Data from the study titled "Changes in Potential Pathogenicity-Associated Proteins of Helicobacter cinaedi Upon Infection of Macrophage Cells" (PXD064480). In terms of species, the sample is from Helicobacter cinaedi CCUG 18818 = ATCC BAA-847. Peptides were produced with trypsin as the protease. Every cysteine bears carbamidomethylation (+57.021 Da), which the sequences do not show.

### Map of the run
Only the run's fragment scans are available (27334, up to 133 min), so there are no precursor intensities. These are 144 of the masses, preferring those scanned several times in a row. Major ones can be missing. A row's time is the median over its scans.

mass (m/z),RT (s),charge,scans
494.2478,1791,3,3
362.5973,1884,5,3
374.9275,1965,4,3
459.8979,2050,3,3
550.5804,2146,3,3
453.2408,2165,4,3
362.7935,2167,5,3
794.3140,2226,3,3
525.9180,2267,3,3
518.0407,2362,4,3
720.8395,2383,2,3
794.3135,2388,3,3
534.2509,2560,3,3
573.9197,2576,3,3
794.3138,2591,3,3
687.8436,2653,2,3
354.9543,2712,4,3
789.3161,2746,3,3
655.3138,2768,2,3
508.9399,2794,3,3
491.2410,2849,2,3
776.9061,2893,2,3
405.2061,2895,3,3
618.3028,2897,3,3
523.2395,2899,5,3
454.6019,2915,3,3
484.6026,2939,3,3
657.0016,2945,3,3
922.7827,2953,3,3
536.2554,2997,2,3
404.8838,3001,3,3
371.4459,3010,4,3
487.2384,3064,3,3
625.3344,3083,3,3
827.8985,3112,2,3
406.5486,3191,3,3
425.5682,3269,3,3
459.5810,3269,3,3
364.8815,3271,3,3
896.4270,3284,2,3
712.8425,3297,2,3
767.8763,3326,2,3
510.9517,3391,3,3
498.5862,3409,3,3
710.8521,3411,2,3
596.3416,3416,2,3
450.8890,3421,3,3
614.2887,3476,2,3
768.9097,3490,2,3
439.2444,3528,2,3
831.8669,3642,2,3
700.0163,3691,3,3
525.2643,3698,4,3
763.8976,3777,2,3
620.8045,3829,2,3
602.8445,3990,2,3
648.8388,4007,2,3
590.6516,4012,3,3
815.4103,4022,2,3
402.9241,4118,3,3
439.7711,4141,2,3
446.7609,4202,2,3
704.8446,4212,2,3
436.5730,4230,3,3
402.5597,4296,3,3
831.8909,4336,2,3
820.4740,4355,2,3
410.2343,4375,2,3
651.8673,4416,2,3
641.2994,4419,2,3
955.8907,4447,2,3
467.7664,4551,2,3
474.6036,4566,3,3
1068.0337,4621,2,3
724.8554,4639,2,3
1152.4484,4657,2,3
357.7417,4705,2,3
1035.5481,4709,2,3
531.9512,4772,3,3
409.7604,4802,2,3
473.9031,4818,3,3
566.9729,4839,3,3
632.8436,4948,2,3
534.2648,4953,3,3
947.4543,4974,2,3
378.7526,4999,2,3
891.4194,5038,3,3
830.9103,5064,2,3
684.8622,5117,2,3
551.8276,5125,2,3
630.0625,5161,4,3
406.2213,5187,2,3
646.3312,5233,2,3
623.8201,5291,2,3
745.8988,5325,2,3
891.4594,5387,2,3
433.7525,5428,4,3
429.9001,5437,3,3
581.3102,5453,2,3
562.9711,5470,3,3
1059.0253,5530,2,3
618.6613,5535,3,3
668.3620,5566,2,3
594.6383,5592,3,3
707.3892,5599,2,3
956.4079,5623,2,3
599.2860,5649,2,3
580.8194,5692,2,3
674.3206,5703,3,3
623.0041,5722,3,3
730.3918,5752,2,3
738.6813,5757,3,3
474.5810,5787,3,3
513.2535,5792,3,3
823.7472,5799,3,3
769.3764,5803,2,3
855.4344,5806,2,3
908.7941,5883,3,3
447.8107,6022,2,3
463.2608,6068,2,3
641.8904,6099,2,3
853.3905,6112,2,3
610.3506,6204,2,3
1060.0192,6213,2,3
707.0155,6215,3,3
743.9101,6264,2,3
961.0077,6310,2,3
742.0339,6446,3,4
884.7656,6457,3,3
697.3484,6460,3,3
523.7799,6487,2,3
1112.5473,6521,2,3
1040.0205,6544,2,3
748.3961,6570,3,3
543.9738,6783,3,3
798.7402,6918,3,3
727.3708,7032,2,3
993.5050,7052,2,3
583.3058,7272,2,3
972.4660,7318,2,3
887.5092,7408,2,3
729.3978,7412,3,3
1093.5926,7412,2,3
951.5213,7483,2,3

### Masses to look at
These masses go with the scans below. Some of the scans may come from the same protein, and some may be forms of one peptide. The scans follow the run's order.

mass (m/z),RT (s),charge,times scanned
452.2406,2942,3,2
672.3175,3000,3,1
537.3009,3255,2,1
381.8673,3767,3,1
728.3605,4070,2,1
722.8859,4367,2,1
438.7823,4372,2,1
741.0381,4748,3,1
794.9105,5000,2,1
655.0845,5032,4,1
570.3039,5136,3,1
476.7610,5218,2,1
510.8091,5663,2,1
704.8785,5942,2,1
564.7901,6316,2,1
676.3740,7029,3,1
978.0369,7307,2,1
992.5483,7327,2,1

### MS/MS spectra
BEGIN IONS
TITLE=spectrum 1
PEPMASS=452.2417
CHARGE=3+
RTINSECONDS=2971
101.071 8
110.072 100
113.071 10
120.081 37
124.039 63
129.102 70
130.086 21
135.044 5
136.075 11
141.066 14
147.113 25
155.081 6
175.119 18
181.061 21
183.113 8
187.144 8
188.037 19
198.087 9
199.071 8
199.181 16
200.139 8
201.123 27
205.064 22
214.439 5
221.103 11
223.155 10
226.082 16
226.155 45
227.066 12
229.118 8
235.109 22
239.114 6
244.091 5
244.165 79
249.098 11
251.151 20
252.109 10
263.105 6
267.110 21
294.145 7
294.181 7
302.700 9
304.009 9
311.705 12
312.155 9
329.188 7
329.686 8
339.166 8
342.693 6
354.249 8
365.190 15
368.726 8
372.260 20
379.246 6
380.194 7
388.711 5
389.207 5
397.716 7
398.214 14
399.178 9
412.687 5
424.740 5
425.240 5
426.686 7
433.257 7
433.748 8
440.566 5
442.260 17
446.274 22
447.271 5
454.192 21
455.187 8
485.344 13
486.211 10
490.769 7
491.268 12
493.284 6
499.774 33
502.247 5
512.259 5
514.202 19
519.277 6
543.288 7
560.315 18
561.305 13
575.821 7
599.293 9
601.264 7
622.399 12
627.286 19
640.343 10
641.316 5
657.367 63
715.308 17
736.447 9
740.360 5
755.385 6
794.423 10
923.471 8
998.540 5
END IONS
Candidate sequences:
  QDIDFNHIKPK (prob. 99%)
From: Nucleobase:cation symporter (HCCG_02248, A0ABN0BDI4)
Matched peaks:
ion	m/z
a1+	101.071
immonium H	110.072
immonium F	120.081
y1-H2O+	129.102
y1-NH3+	130.086
y1+	147.113
b2-H2O+	226.082
y2-H2O+	226.155
b2-NH3+	227.066
b2+	244.091
y2+	244.165
y5++	311.705
b3-H2O+	339.166
y3-H2O+	354.249
int. NHI	365.190
y6++	368.726
y3+	372.260
int. HIK	379.246
int. FNH	399.178
b7-H2O++	426.686
y7-NH3++	433.748
y7++	442.260
b4-H2O+	454.192
y4+	485.344
y8-H2O++	490.769
int. NHIK	493.284
y8++	499.774
int. FNHI	512.259
int. DFNH	514.202
b5-H2O+	601.264
y5+	622.399
b6-H2O+	715.308
y6+	736.447
y8+	998.540
Probably co-isolated: GM[+15.9949]IIEHPNSAIR (3+, m/z 451.90): y1+ 175.119, b2+ 205.064, y4+ 446.274, y5+ 560.315, y6+ 657.367, y7+ 794.423, y8+ 923.471

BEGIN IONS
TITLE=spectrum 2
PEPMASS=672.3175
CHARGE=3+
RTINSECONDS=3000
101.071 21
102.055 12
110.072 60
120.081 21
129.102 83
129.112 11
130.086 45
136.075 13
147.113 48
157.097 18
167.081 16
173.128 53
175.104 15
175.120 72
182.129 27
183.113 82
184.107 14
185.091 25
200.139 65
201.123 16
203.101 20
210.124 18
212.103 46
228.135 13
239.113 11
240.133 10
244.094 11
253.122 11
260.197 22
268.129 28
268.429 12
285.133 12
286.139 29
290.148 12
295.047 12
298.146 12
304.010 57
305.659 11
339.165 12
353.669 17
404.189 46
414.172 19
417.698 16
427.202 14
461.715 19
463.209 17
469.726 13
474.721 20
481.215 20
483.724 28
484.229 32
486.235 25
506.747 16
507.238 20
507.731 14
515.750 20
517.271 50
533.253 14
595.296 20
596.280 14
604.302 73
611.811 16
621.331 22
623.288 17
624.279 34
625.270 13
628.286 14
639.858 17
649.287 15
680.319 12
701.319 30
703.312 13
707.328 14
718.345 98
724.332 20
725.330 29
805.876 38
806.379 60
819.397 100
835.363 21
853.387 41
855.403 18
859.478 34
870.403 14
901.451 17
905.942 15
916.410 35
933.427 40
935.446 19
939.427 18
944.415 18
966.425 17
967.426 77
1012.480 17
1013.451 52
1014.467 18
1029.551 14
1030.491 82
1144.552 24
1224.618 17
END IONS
Candidate sequences:
  QVEFHTQNPNTNSLNDR via the M+1 peak (prob. 98%)
From: Nucleobase:cation symporter (HCCG_02248, A0ABN0BDI4)
Matched peaks:
ion	m/z
a1+	101.071
immonium E	102.055
immonium H	110.072
immonium F	120.081
int. SL-CO	173.128
y1+	175.120
int. SL-H2O	183.113
int. NP-CO	184.107
a2+	200.139
int. SL	201.123
b2-H2O+	210.124
int. NP	212.103
b2+	228.135
int. HT	239.113
int. FH	285.133
y2+	290.148
b3-H2O+	339.165
y3+	404.189
b7-NH3++	427.202
int. HTQN	481.215
b8-H2O++	483.724
b8-H2O++ 13C	484.229
b4-H2O+	486.235
y9-H2O++	506.747
y9-NH3++	507.238
y9++	515.750
y4+	517.271
y5+	604.302
b5-H2O+	623.288
b5-NH3+	624.279
y11-NH3++	628.286
y6-NH3+	701.319
y6+	718.345
b6-H2O+	724.332
b6-NH3+	725.330
b14++	805.876
b14++ 13C	806.379
y7+	819.397
b7-NH3+	853.387
b7+	870.403
y8-NH3+	916.410
y8+	933.427
b8-H2O+	966.425
b8-NH3+	967.426
y9-H2O+	1012.480
y9-NH3+	1013.451
y9+	1030.491
y10+	1144.552

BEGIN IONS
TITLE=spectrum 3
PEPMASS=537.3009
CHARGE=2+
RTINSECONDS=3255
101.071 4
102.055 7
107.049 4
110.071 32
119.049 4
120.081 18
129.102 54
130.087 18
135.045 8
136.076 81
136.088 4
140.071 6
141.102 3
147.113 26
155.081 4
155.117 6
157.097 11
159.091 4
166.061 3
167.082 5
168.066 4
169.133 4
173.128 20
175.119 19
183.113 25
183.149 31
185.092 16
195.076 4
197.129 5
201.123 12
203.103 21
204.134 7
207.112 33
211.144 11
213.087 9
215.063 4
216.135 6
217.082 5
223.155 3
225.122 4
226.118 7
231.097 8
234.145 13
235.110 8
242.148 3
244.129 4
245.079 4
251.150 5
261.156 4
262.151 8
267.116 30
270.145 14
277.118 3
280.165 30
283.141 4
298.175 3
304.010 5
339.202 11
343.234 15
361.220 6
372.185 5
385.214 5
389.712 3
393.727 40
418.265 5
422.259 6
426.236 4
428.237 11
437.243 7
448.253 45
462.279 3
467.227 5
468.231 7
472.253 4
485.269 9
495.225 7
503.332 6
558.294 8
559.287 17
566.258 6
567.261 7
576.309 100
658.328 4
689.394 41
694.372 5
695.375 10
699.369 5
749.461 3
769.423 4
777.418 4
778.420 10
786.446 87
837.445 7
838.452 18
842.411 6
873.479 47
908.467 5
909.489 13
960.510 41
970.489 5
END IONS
Candidate sequences:
  LSSPIQSVSR (prob. 99%)
From: Plasminogen-binding protein PgbB domain protein (HCCG_01591, A0ABN0BE26)
Matched peaks:
ion	m/z
immonium Q	101.071
int. SP-CO	157.097
int. SP-H2O	167.082
a2+	173.128
y1+	175.119
b2-H2O+	183.113
int. PI-CO	183.149
int. SP	185.092
b2+	201.123
int. PI	211.144
int. IQ	242.148
y2+	262.151
b3-H2O+	270.145
int. SPI-H2O	280.165
int. SPI	298.175
int. PIQ	339.202
y3+	361.220
y7++	393.727
int. SPIQ	426.236
y8-H2O++	428.237
y8++	437.243
y4+	448.253
y5-H2O+	558.294
y5-NH3+	559.287
y5+	576.309
y6+	689.394
b7-H2O+	695.375
y7-NH3+	769.423
y7+	786.446
y8+	873.479
y9+	960.510

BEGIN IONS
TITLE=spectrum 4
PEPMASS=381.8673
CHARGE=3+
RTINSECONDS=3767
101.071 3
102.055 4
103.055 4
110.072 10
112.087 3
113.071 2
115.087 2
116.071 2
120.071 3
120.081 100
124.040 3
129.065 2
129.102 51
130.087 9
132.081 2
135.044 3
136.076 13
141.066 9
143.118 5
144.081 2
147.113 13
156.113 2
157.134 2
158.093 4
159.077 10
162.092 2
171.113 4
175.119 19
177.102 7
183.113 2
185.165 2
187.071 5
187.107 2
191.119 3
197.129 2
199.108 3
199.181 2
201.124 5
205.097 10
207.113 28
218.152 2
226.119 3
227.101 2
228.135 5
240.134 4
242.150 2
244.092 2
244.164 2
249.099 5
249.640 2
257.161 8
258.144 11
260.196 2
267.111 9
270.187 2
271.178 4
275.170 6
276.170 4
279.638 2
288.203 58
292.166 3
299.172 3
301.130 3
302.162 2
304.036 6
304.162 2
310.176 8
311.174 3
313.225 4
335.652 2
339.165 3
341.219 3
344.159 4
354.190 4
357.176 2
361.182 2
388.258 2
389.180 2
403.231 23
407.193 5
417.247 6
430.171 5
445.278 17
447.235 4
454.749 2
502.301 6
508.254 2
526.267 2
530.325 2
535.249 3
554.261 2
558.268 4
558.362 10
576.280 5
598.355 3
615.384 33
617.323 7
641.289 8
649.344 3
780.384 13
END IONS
Candidate sequences:
  SFKYDVDLR via the M+1 peak (prob. 99%)
From: Plasminogen-binding protein PgbB domain protein (HCCG_01591, A0ABN0BE26)
Matched peaks:
ion	m/z
immonium R-NH3	112.087
immonium F	120.081
immonium Y	136.076
y1-NH3+	158.093
y1+	175.119
a2+	207.113
y2-NH3+	271.178
int. FK	276.170
y2+	288.203
int. KY	292.166
y3+	403.231
int. KYD	407.193
y7++	454.749
y4+	502.301
b4-H2O+	508.254
b4+	526.267
int. FKYD	554.261
y5+	617.323
b5+	641.289
y6+	780.384

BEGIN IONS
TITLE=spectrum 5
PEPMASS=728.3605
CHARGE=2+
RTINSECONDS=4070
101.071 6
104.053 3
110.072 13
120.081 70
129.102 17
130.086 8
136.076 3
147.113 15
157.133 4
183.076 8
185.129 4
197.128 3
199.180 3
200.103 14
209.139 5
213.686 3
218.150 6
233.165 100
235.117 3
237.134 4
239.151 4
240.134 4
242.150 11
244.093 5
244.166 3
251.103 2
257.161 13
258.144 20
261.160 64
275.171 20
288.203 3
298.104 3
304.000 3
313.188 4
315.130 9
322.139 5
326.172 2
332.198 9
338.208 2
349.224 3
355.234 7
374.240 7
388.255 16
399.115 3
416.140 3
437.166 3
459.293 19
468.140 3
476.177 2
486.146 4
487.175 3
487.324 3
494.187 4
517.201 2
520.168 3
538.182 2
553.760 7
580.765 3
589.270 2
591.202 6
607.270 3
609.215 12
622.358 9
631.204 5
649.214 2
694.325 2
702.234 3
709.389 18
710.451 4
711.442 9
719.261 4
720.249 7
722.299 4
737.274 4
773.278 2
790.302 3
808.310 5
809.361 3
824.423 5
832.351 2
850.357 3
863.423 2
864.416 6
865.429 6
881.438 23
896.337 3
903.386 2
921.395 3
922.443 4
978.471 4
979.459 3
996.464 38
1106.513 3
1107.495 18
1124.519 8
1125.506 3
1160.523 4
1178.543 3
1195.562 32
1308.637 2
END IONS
Candidate sequences:
  FLAQDGDSYAIQK (prob. 99%)
From: Plasminogen-binding protein PgbB domain protein (HCCG_01591, A0ABN0BE26)
Matched peaks:
ion	m/z
immonium Q	101.071
immonium F	120.081
y1-H2O+	129.102
y1-NH3+	130.086
immonium Y	136.076
y1+	147.113
int. LA-CO	157.133
int. LA	185.129
int. AQ	200.103
a2+	233.165
int. IQ	242.150
int. QD	244.093
int. SY	251.103
y2-H2O+	257.161
y2-NH3+	258.144
b2+	261.160
y2+	275.171
int. LAQ	313.188
int. AQD	315.130
int. SYA	322.139
b3+	332.198
y3+	388.255
int. QDGD	416.140
int. DSYA	437.166
y4+	459.293
y10-H2O++	553.760
y5+	622.358
y6+	709.389
y7+	824.423
y8-H2O+	863.423
y8-NH3+	864.416
y8+	881.438
y9+	996.464
y10-H2O+	1106.513
y10-NH3+	1107.495
y10+	1124.519
y11-NH3+	1178.543
y11+	1195.562
y12+	1308.637

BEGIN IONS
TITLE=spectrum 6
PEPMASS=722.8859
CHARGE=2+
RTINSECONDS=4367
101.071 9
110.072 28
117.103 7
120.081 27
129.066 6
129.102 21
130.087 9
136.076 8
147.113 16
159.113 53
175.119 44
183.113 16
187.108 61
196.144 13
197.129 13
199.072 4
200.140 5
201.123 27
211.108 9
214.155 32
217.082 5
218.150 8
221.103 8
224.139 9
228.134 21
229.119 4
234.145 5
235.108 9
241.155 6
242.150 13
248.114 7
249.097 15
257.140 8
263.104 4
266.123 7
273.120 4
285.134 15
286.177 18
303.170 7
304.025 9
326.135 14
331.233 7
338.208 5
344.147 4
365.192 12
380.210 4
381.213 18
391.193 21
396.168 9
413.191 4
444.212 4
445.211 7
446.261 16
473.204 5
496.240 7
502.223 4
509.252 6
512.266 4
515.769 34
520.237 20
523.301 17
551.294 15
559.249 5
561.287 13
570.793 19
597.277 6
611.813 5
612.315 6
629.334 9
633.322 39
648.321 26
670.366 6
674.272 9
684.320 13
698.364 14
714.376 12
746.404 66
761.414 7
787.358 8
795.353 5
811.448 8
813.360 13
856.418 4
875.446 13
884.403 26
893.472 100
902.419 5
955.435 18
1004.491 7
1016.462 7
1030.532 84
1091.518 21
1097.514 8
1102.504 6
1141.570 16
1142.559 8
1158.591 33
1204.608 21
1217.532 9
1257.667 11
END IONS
Candidate sequences:
  SVVQHFIIETDR via the M+1 peak (prob. 99%)
From: Nucleobase:cation symporter (HCCG_02248, A0ABN0BDI4)
Matched peaks:
ion	m/z
immonium Q	101.071
immonium H	110.072
immonium F	120.081
a2+	159.113
y1+	175.119
b2+	187.108
int. TD-H2O	199.072
int. VQ-CO	200.140
int. TD	217.082
int. VQ	228.134
int. HF-CO	257.140
int. QH	266.123
y2-NH3+	273.120
int. HF	285.134
b3+	286.177
y6-NH3++	365.192
y3+	391.193
int. QHF	413.191
y4-H2O+	502.223
int. VQHF	512.266
y8++	515.769
y4+	520.237
a5+	523.301
b5+	551.294
y9-H2O++	570.793
y10++	629.334
y5+	633.322
a6+	670.366
b6+	698.364
y6+	746.404
b7+	811.448
y7+	893.472
y8+	1030.532
y9-NH3+	1141.570
y9+	1158.591
y10+	1257.667

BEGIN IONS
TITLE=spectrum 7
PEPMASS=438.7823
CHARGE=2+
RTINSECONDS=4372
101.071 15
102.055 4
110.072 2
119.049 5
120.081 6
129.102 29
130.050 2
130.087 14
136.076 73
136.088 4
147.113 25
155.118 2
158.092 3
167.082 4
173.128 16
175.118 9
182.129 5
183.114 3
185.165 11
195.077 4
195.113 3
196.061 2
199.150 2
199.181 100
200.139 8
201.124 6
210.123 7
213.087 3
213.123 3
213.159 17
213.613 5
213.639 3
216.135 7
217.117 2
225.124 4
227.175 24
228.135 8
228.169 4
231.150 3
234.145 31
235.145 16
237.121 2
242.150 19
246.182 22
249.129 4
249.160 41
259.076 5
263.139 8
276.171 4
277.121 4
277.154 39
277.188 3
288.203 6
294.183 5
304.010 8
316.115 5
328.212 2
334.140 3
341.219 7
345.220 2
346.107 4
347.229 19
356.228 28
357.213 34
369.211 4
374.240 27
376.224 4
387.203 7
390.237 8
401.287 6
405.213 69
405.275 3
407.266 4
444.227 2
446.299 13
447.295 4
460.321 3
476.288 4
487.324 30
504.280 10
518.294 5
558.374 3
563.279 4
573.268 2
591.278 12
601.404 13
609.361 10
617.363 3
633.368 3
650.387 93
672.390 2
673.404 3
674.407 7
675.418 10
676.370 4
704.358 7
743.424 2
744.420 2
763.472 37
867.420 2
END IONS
Candidate sequences:
  ILYIQVK (prob. 99%)
From: Nucleobase:cation symporter (HCCG_02248, A0ABN0BDI4)
Matched peaks:
ion	m/z
immonium Q	101.071
y1-H2O+	129.102
y1-NH3+	130.087
immonium Y	136.076
y1+	147.113
a2+	199.181
int. QV-CO	200.139
b2+	227.175
int. QV	228.135
y2-H2O+	228.169
int. IQ	242.150
y2+	246.182
int. LY-CO	249.160
int. LY	277.154
int. IQV	341.219
y3-H2O+	356.228
y3-NH3+	357.213
y3+	374.240
b3+	390.237
int. YIQ	405.213
y4+	487.324
int. YIQV	504.280
int. LYIQ	518.294
y5+	650.387
y6+	763.472

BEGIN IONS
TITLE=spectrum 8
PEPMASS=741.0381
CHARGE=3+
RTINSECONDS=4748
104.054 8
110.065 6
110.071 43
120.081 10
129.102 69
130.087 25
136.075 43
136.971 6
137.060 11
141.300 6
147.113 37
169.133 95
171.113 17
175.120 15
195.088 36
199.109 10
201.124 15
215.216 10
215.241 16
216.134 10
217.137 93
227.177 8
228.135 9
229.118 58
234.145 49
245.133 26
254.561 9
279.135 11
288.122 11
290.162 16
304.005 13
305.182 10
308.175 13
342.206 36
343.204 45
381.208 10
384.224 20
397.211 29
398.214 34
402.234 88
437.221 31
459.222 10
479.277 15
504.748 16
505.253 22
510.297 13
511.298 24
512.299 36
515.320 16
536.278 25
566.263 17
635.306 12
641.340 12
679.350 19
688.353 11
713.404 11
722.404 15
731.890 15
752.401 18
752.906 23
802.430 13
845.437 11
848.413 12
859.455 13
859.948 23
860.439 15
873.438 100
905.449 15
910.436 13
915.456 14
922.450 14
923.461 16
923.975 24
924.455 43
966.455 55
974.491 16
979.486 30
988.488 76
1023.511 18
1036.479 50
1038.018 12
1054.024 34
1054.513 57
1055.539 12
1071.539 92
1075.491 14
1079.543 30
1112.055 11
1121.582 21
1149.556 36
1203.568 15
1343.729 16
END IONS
Candidate sequences:
  LMEEVDRYIPTPQRDTEK via the M+1 peak (prob. 90%)
Matched peaks:
ion	m/z
immonium M	104.054
y1-H2O+	129.102
y1-NH3+	130.087
immonium Y	136.075
y1+	147.113
a2+	217.137
b2+	245.133
y7++	437.221
y9++	536.278
y12++	752.401
y12++ 13C	752.906
y14++	859.455
y7+	873.438
y15-NH3++	915.456
b15++	922.450
y15++	923.975
y8+	974.491
y16-H2O++	979.486
y16++	988.488
b8+	1036.479
y17++	1054.024
y9-NH3+	1054.513
y9+	1071.539
b9+	1149.556

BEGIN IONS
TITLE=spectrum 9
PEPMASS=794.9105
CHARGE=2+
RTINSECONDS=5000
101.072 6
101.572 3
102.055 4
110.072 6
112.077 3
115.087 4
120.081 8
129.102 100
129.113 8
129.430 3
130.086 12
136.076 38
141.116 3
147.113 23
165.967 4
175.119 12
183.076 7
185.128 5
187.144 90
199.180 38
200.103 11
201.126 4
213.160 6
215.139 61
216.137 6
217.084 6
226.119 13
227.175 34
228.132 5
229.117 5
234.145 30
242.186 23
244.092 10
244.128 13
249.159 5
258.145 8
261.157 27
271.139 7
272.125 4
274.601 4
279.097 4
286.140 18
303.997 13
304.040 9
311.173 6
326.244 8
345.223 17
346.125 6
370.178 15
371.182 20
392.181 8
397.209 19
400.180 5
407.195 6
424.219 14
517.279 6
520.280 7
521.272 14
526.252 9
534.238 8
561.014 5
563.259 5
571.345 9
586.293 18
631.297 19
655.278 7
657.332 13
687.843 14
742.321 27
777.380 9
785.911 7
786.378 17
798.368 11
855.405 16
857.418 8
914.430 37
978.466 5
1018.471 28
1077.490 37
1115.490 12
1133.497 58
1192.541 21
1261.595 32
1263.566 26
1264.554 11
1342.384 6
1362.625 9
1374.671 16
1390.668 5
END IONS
Candidate sequences:
  TLLKDYLSEEYSK (prob. 99%)
From: Nucleobase:cation symporter (HCCG_02248, A0ABN0BDI4)
Matched peaks:
ion	m/z
immonium E	102.055
y1-H2O+	129.102
y1-NH3+	130.086
immonium Y	136.076
y1+	147.113
a2+	187.144
b2+	215.139
y2-H2O+	216.137
y2+	234.145
int. SEE	346.125
int. DYL	392.181
y3+	397.209
int. KDY	407.195
int. LKDY	520.280
y4+	526.252
b5+	571.345
y10++	631.297
y11++	687.843
y6+	742.321
parent-H2O++	785.911
y7+	855.405
y8+	1018.471
y9-H2O+	1115.490
y9+	1133.497
y10+	1261.595
y11+	1374.671

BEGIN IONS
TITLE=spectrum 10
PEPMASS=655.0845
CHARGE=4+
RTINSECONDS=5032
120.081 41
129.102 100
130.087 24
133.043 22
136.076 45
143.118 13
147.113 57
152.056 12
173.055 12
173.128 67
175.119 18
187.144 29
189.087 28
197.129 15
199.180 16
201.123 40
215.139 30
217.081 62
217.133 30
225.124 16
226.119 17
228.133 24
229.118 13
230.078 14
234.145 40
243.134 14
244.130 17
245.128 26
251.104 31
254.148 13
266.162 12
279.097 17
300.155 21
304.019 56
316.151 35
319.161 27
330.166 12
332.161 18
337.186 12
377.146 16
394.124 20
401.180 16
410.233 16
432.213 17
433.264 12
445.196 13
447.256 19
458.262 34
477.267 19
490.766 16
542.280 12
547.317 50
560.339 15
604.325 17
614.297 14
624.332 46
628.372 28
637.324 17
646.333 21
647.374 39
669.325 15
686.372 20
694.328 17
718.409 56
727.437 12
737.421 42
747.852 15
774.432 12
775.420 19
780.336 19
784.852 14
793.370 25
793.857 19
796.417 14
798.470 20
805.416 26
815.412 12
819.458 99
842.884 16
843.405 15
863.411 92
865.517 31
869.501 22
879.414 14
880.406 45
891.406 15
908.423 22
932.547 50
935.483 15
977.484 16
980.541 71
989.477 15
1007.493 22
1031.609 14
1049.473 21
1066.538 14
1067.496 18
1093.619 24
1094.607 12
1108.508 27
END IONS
Candidate sequences:
  N[+0.9840]GNENLHKVPFSSCVLTASLKGDK via the M+1 peak (prob. 85%)
From: Plasminogen-binding protein PgbB domain protein (HCCG_01591, A0ABN0BE26)
Matched peaks:
ion	m/z
immonium F	120.081
y1-H2O+	129.102
y1-NH3+	130.087
immonium C(cam)	133.043
y1+	147.113
b2+	173.055
y2-H2O+	244.130
y3+	319.161
int. PFS	332.161
y8++	410.233
y4+	447.256
y9-NH3++	458.262
y5+	560.339
y6+	647.374
y7+	718.409
b7+	780.336
b14-NH3++	784.852
y15-H2O++	796.417
y15++	805.416
y8+	819.458
b15++	842.884
b8-NH3+	891.406
b8+	908.423
y9+	932.547
b9-H2O+	989.477
b9+	1007.493
y10+	1031.609

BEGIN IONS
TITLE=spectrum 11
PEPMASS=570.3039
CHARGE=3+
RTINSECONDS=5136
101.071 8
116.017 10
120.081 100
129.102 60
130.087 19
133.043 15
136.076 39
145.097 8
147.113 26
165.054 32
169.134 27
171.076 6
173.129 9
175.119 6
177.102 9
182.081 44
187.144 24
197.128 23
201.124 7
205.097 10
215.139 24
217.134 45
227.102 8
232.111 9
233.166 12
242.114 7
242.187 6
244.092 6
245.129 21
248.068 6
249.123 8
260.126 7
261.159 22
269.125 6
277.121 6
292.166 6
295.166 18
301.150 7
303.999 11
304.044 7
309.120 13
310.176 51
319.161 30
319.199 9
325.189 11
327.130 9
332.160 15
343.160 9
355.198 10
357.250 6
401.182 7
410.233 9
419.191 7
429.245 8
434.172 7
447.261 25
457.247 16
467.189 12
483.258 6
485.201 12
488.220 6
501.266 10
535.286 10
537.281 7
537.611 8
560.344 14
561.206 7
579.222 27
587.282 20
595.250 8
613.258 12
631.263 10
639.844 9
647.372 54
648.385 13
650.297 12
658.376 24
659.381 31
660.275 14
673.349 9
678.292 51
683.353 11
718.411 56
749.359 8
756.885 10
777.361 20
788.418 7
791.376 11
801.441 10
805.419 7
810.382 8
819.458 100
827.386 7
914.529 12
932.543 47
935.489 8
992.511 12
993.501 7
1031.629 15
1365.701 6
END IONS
Candidate sequences:
  VPFSSCVLTASLKGDK (prob. 99%)
From: Plasminogen-binding protein PgbB domain protein (HCCG_01591, A0ABN0BE26)
Matched peaks:
ion	m/z
immonium F	120.081
y1-H2O+	129.102
y1-NH3+	130.087
immonium C(cam)	133.043
y1+	147.113
a2+	169.134
int. SL-CO	173.129
int. LT-CO	187.144
b2+	197.128
int. SL	201.124
int. LT	215.139
int. PF-CO	217.134
int. TAS-H2O	242.114
int. LK	242.187
int. PF	245.129
int. SC	248.068
int. TAS	260.126
y3-H2O+	301.150
y3+	319.161
int. PFS	332.160
y8++	410.233
int. PFSS	419.191
y4-H2O+	429.245
int. SSCV	434.172
y4+	447.261
y15+++	537.281
y15+++ 13C	537.611
y5+	560.344
int. PFSSC	579.222
y12++	639.844
y6+	647.372
a6+	650.297
b6-H2O+	660.275
b6+	678.292
y13++	683.353
y7+	718.411
y14++	756.885
b7+	777.361
y8-H2O+	801.441
y15++	805.419
y8+	819.458
y9-H2O+	914.529
y9+	932.543
y13+	1365.701

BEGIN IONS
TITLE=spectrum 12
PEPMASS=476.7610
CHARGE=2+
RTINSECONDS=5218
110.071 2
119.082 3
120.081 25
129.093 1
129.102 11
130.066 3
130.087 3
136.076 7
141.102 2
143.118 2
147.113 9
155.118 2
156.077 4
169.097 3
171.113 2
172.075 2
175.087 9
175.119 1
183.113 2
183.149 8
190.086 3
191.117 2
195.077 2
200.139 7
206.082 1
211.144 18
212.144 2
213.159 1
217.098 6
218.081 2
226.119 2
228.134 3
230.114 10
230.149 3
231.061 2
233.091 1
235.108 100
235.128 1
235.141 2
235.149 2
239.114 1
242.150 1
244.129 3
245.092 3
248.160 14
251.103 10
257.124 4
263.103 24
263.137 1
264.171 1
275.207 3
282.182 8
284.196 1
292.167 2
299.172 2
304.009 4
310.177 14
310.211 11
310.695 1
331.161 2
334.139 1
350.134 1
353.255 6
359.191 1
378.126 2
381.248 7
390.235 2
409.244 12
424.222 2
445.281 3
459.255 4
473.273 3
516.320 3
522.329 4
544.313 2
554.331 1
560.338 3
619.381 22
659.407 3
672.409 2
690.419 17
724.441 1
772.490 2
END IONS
Candidate sequences:
  DFAPLVYK (prob. 99%)
From: Plasminogen-binding protein PgbB domain protein (HCCG_01591, A0ABN0BE26)
Matched peaks:
ion	m/z
immonium F	120.081
y1-H2O+	129.102
y1-NH3+	130.087
immonium Y	136.076
int. AP-CO	141.102
y1+	147.113
int. AP	169.097
int. PL-CO	183.149
int. PL	211.144
int. LV	213.159
a2+	235.108
b2-H2O+	245.092
b2+	263.103
int. VY	263.137
int. APL	282.182
y2-H2O+	292.167
y2+	310.177
int. PLV	310.211
b3+	334.139
int. APLV	381.248
y3+	409.244
int. PLVY	473.273
y4+	522.329
y5+	619.381
y6+	690.419

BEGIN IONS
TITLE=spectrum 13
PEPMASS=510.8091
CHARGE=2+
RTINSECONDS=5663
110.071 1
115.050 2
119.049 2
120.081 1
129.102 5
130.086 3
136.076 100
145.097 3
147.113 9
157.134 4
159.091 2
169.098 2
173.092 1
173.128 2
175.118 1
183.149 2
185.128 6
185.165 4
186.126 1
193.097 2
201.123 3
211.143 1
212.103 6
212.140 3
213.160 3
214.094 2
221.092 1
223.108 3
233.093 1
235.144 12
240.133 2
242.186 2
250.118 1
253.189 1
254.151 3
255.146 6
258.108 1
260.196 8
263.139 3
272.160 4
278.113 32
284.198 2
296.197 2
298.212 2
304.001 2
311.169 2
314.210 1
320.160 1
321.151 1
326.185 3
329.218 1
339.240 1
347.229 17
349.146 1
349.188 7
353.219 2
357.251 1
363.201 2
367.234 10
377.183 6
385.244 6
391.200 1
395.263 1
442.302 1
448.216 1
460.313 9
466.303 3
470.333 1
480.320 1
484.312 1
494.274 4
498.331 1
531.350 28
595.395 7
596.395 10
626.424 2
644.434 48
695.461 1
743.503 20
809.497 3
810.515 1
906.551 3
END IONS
Candidate sequences:
  GGYVIALSLK (prob. 99%)
From: Plasminogen-binding protein PgbB domain protein (HCCG_01591, A0ABN0BE26)
Matched peaks:
ion	m/z
b2+	115.050
y1-H2O+	129.102
y1-NH3+	130.086
immonium Y	136.076
y1+	147.113
int. IA-CO	157.134
int. LS-CO	173.128
int. IA	185.128
int. VI-CO	185.165
int. GY-CO	193.097
int. LS	201.123
int. VI	213.160
int. GY	221.092
int. YV-CO	235.144
y2-H2O+	242.186
a3+	250.118
int. ALS-H2O	254.151
y2+	260.196
int. YV	263.139
int. ALS	272.160
b3+	278.113
int. VIA	284.198
int. IAL	298.212
y6-NH3++	314.210
int. GYV	320.160
y3-H2O+	329.218
y3+	347.229
a4+	349.188
b4+	377.183
int. IALS	385.244
y4-H2O+	442.302
y4+	460.313
y5+	531.350
y6-H2O+	626.424
y6+	644.434
y7+	743.503

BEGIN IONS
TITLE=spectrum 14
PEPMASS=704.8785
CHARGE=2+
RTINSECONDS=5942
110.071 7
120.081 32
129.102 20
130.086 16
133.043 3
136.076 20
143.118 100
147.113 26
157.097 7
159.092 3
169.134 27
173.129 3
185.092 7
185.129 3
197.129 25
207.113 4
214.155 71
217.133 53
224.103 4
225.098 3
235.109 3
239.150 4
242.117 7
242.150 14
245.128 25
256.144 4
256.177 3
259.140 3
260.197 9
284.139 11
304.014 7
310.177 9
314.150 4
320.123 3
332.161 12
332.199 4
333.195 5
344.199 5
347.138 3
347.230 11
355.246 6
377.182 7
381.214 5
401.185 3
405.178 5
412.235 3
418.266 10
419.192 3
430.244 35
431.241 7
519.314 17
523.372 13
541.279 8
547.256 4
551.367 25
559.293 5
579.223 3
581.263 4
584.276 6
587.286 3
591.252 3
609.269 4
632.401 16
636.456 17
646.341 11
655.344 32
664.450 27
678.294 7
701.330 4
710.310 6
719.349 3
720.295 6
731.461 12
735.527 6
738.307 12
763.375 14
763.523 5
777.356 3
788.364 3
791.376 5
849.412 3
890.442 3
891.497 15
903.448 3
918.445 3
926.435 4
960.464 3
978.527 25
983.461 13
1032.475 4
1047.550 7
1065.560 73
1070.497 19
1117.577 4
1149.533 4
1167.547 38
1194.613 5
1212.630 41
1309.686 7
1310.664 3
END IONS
Relative to scan 11, the neutral mass is about 300.15 Da lighter. The peaks in common include scan 11's b2+, b6+, b7+ and y1+. Moved by the same mass: scan 11's y5+ to 260.197 (y2+ here), y6+ to 347.230 (y3+ here), y7+ to 418.266 (y4+ here), y8+ to 519.314 (y5+ here), y9+ to 632.401 (y6+ here).
Candidate sequences:
  VPFSSCVLTASLK (prob. 99%)
From: Plasminogen-binding protein PgbB domain protein (HCCG_01591, A0ABN0BE26)
Matched peaks:
ion	m/z
immonium F	120.081
y1-H2O+	129.102
y1-NH3+	130.086
immonium C(cam)	133.043
y1+	147.113
a2+	169.134
b2+	197.129
y2+	260.197
int. PFS-H2O	314.150
int. PFS	332.161
b3+	344.199
int. SCV	347.138
y3+	347.230
y4+	418.266
int. PFSS	419.192
y5+	519.314
int. PFSSC	579.223
y6+	632.401
y12-H2O++	646.341
y12++	655.344
b6+	678.294
y7+	731.461
b7+	777.356
b8+	890.442
y8+	891.497
y9+	978.527
y10-H2O+	1047.550
y10+	1065.560
y11-H2O+	1194.613
y11+	1212.630
y12+	1309.686

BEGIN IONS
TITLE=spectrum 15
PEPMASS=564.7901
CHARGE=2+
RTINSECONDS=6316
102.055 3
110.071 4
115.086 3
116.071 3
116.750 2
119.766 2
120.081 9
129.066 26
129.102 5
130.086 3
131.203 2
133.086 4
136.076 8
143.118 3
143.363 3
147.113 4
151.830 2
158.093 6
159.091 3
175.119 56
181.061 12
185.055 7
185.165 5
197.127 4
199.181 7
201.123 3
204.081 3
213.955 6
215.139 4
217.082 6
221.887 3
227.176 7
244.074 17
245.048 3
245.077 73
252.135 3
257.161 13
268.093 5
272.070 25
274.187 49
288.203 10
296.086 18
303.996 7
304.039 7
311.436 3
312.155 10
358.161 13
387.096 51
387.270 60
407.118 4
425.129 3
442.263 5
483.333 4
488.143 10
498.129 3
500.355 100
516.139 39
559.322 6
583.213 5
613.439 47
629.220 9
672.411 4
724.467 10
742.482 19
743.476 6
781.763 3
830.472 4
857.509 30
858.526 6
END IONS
Candidate sequences:
  [-17.0265]-QCDEILIVR (prob. 99%)
From: Plasminogen-binding protein PgbB domain protein (HCCG_01591, A0ABN0BE26)
Matched peaks:
ion	m/z
immonium E	102.055
y1-NH3+	158.093
y1+	175.119
int. IL-CO	199.181
int. DE-CO	217.082
int. IL	227.176
a2+	244.074
int. DE	245.077
y2-NH3+	257.161
b2+	272.070
y2+	274.187
int. DEI	358.161
b3+	387.096
y3+	387.270
y4-NH3+	483.333
a4+	488.143
b4-H2O+	498.129
y4+	500.355
b4+	516.139
y5+	613.439
b5+	629.220
y6-H2O+	724.467
y6+	742.482
y7+	857.509

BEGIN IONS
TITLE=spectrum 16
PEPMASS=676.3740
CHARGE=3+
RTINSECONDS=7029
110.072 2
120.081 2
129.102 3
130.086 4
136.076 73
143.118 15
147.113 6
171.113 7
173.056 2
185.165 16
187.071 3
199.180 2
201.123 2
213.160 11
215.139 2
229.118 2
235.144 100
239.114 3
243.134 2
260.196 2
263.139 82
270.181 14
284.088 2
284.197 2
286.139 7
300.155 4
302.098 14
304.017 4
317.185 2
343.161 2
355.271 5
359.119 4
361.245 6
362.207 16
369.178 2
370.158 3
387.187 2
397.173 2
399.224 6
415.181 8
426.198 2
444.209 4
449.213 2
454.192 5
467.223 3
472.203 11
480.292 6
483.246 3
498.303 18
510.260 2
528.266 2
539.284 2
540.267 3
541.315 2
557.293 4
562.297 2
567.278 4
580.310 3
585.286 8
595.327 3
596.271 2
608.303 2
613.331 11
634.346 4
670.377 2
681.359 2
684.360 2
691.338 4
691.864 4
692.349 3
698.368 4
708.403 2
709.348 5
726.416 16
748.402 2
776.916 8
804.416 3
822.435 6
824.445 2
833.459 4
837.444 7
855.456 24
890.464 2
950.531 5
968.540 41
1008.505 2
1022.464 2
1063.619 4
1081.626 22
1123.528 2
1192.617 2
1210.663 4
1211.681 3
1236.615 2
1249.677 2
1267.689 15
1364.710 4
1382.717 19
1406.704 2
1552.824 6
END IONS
Candidate sequences:
  VYVLGIDGEILELDHTLK (prob. 99%)
From: Plasminogen-binding protein PgbB domain protein (HCCG_01591, A0ABN0BE26)
Matched peaks:
ion	m/z
immonium H	110.072
y1-H2O+	129.102
y1-NH3+	130.086
immonium Y	136.076
int. LG-CO	143.118
y1+	147.113
int. LG	171.113
int. DG	173.056
int. VL-CO	185.165
int. GE	187.071
int. ID-CO	201.123
int. VL	213.160
int. TL	215.139
int. ID	229.118
a2+	235.144
int. HT	239.114
int. EI	243.134
y2+	260.196
b2+	263.139
int. VLG	270.181
int. DGE-H2O	284.088
int. LGI	284.197
int. GID	286.139
int. GEI	300.155
int. DGE	302.098
int. GIDG	343.161
y3+	361.245
b3+	362.207
int. LGID	399.224
int. IDGE	415.181
int. LDHT	467.223
y4-H2O+	480.292
y4+	498.303
y9++	541.315
y5+	613.331
y11++	634.346
parent-H2O+++	670.377
y12++	691.864
y6-H2O+	708.403
y6+	726.416
y13++	748.402
y14++	776.916
y15-H2O++	824.445
y15++	833.459
y7-H2O+	837.444
y7+	855.456
y8-H2O+	950.531
y8+	968.540
y9-H2O+	1063.619
y9+	1081.626
y10+	1210.663
y11-H2O+	1249.677
y11+	1267.689
y12-H2O+	1364.710
y12+	1382.717
y14+	1552.824

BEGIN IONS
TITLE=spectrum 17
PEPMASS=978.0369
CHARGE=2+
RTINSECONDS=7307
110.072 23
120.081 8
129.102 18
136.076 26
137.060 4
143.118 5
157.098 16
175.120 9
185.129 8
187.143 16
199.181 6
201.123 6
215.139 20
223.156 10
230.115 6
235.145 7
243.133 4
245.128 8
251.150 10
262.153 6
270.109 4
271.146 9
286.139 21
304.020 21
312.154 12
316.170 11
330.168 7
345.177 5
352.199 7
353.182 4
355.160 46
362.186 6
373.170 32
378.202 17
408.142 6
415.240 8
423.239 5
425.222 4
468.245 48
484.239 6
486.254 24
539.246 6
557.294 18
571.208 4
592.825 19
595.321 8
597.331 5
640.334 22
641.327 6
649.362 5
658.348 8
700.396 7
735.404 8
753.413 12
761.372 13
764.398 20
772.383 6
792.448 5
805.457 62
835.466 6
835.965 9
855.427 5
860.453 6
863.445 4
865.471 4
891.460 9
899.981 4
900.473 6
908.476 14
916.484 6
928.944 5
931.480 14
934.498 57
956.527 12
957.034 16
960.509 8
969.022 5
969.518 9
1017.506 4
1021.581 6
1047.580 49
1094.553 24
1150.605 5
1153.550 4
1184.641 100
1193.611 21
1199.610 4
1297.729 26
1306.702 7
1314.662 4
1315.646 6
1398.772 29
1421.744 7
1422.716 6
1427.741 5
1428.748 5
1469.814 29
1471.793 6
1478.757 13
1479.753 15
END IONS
Candidate sequences:
  LAMVLIDNTLVYYDIAK (prob. 55%)
From: Plasminogen-binding protein PgbB domain protein (HCCG_01591, A0ABN0BE26), if the peptide is right
Matched peaks:
ion	m/z
y1-H2O+	129.102
immonium Y	136.076
b2+	185.129
y2-NH3+	201.123
b3+	316.170
b4+	415.240
y6+	772.383
parent-H2O++	969.022
parent-NH3++	969.518
y11+	1314.662
y12+	1427.741
y12+ 13C	1428.748

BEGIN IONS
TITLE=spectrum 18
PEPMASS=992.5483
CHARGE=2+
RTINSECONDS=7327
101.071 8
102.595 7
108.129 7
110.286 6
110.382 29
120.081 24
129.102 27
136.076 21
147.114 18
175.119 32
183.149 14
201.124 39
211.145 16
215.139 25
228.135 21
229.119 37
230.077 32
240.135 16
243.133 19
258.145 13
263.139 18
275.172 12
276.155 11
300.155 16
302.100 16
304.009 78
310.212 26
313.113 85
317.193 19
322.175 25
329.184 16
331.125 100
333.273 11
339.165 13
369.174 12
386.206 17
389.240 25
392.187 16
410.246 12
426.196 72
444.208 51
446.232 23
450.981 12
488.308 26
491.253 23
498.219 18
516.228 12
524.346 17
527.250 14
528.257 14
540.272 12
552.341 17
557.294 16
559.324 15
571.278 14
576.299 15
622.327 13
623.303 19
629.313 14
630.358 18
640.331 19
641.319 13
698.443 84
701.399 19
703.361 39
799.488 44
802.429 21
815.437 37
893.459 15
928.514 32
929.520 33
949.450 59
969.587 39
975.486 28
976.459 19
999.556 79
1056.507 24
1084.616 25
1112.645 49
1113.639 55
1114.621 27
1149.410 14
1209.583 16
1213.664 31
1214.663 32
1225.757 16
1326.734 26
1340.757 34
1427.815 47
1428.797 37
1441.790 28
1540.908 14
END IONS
Candidate sequences:
  DNTLITLEN[+0.9840]GITPIVLEK (prob. 99%)
From: Plasminogen-binding protein PgbB domain protein (HCCG_01591, A0ABN0BE26)
Matched peaks:
ion	m/z
y1-H2O+	129.102
y1+	147.114
b2+	230.077
y2-H2O+	258.145
y2+	276.155
int. EN[+0.9840]G	302.100
int. PIV	310.212
b3-H2O+	313.113
int. NTL	329.184
b3+	331.125
y3+	389.240
b4-H2O+	426.196
b4+	444.208
y4+	488.308
b5-NH3+	540.272
int. PIVLE	552.341
b5+	557.294
b6-H2O+	640.331
b6-NH3+	641.319
y6+	698.443
y7+	799.488
y9+	969.587
y10+	1084.616
y11+	1213.664
y11+ 13C	1214.663
y12+	1326.734
y13+	1427.815

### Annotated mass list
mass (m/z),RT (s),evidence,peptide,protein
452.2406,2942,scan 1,QDIDFNHIKPK,Nucleobase:cation symporter (A0ABN0BDI4)
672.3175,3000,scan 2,QVEFHTQNPNTNSLNDR via the M+1 peak,Nucleobase:cation symporter (A0ABN0BDI4)
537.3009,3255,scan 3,LSSPIQSVSR,Plasminogen-binding protein PgbB domain protein (A0ABN0BE26)
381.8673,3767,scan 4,SFKYDVDLR via the M+1 peak,Plasminogen-binding protein PgbB domain protein (A0ABN0BE26)
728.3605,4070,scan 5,FLAQDGDSYAIQK,Plasminogen-binding protein PgbB domain protein (A0ABN0BE26)
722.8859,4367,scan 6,SVVQHFIIETDR via the M+1 peak,Nucleobase:cation symporter (A0ABN0BDI4)
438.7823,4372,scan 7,ILYIQVK,Nucleobase:cation symporter (A0ABN0BDI4)
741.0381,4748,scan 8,LMEEVDRYIPTPQRDTEK via the M+1 peak,-
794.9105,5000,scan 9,TLLKDYLSEEYSK,Nucleobase:cation symporter (A0ABN0BDI4)
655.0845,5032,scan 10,N[+0.9840]GNENLHKVPFSSCVLTASLKGDK via the M+1 peak,Plasminogen-binding protein PgbB domain protein (A0ABN0BE26)
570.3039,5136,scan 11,VPFSSCVLTASLKGDK,Plasminogen-binding protein PgbB domain protein (A0ABN0BE26)
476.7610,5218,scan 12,DFAPLVYK,Plasminogen-binding protein PgbB domain protein (A0ABN0BE26)
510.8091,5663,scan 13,GGYVIALSLK,Plasminogen-binding protein PgbB domain protein (A0ABN0BE26)
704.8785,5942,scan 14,VPFSSCVLTASLK,Plasminogen-binding protein PgbB domain protein (A0ABN0BE26)
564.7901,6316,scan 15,[-17.0265]-QCDEILIVR,Plasminogen-binding protein PgbB domain protein (A0ABN0BE26)
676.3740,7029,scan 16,VYVLGIDGEILELDHTLK,Plasminogen-binding protein PgbB domain protein (A0ABN0BE26)
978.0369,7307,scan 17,LAMVLIDNTLVYYDIAK (uncertain),"Plasminogen-binding protein PgbB domain protein (A0ABN0BE26), if the peptide is right"
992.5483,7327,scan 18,DNTLITLEN[+0.9840]GITPIVLEK,Plasminogen-binding protein PgbB domain protein (A0ABN0BE26)

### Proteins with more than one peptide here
- Scans 1, 2, 6, 7 and 9: 5 peptides of Nucleobase:cation symporter (HCCG_02248, A0ABN0BDI4). These scans cover residues 111-122, 171-187, 330-340, 390-396 and 402-414 of its 425 residues.
- Scans 3, 4, 5, 10, 11, 12, 13, 14, 15, 16 and 18: 11 peptides of Plasminogen-binding protein PgbB domain protein (HCCG_01591, A0ABN0BE26). These scans cover residues 41-50, 57-74, 78-123, 229-237, 246-263 and 291-308 of its 334 residues. Scan 17 may belong here too.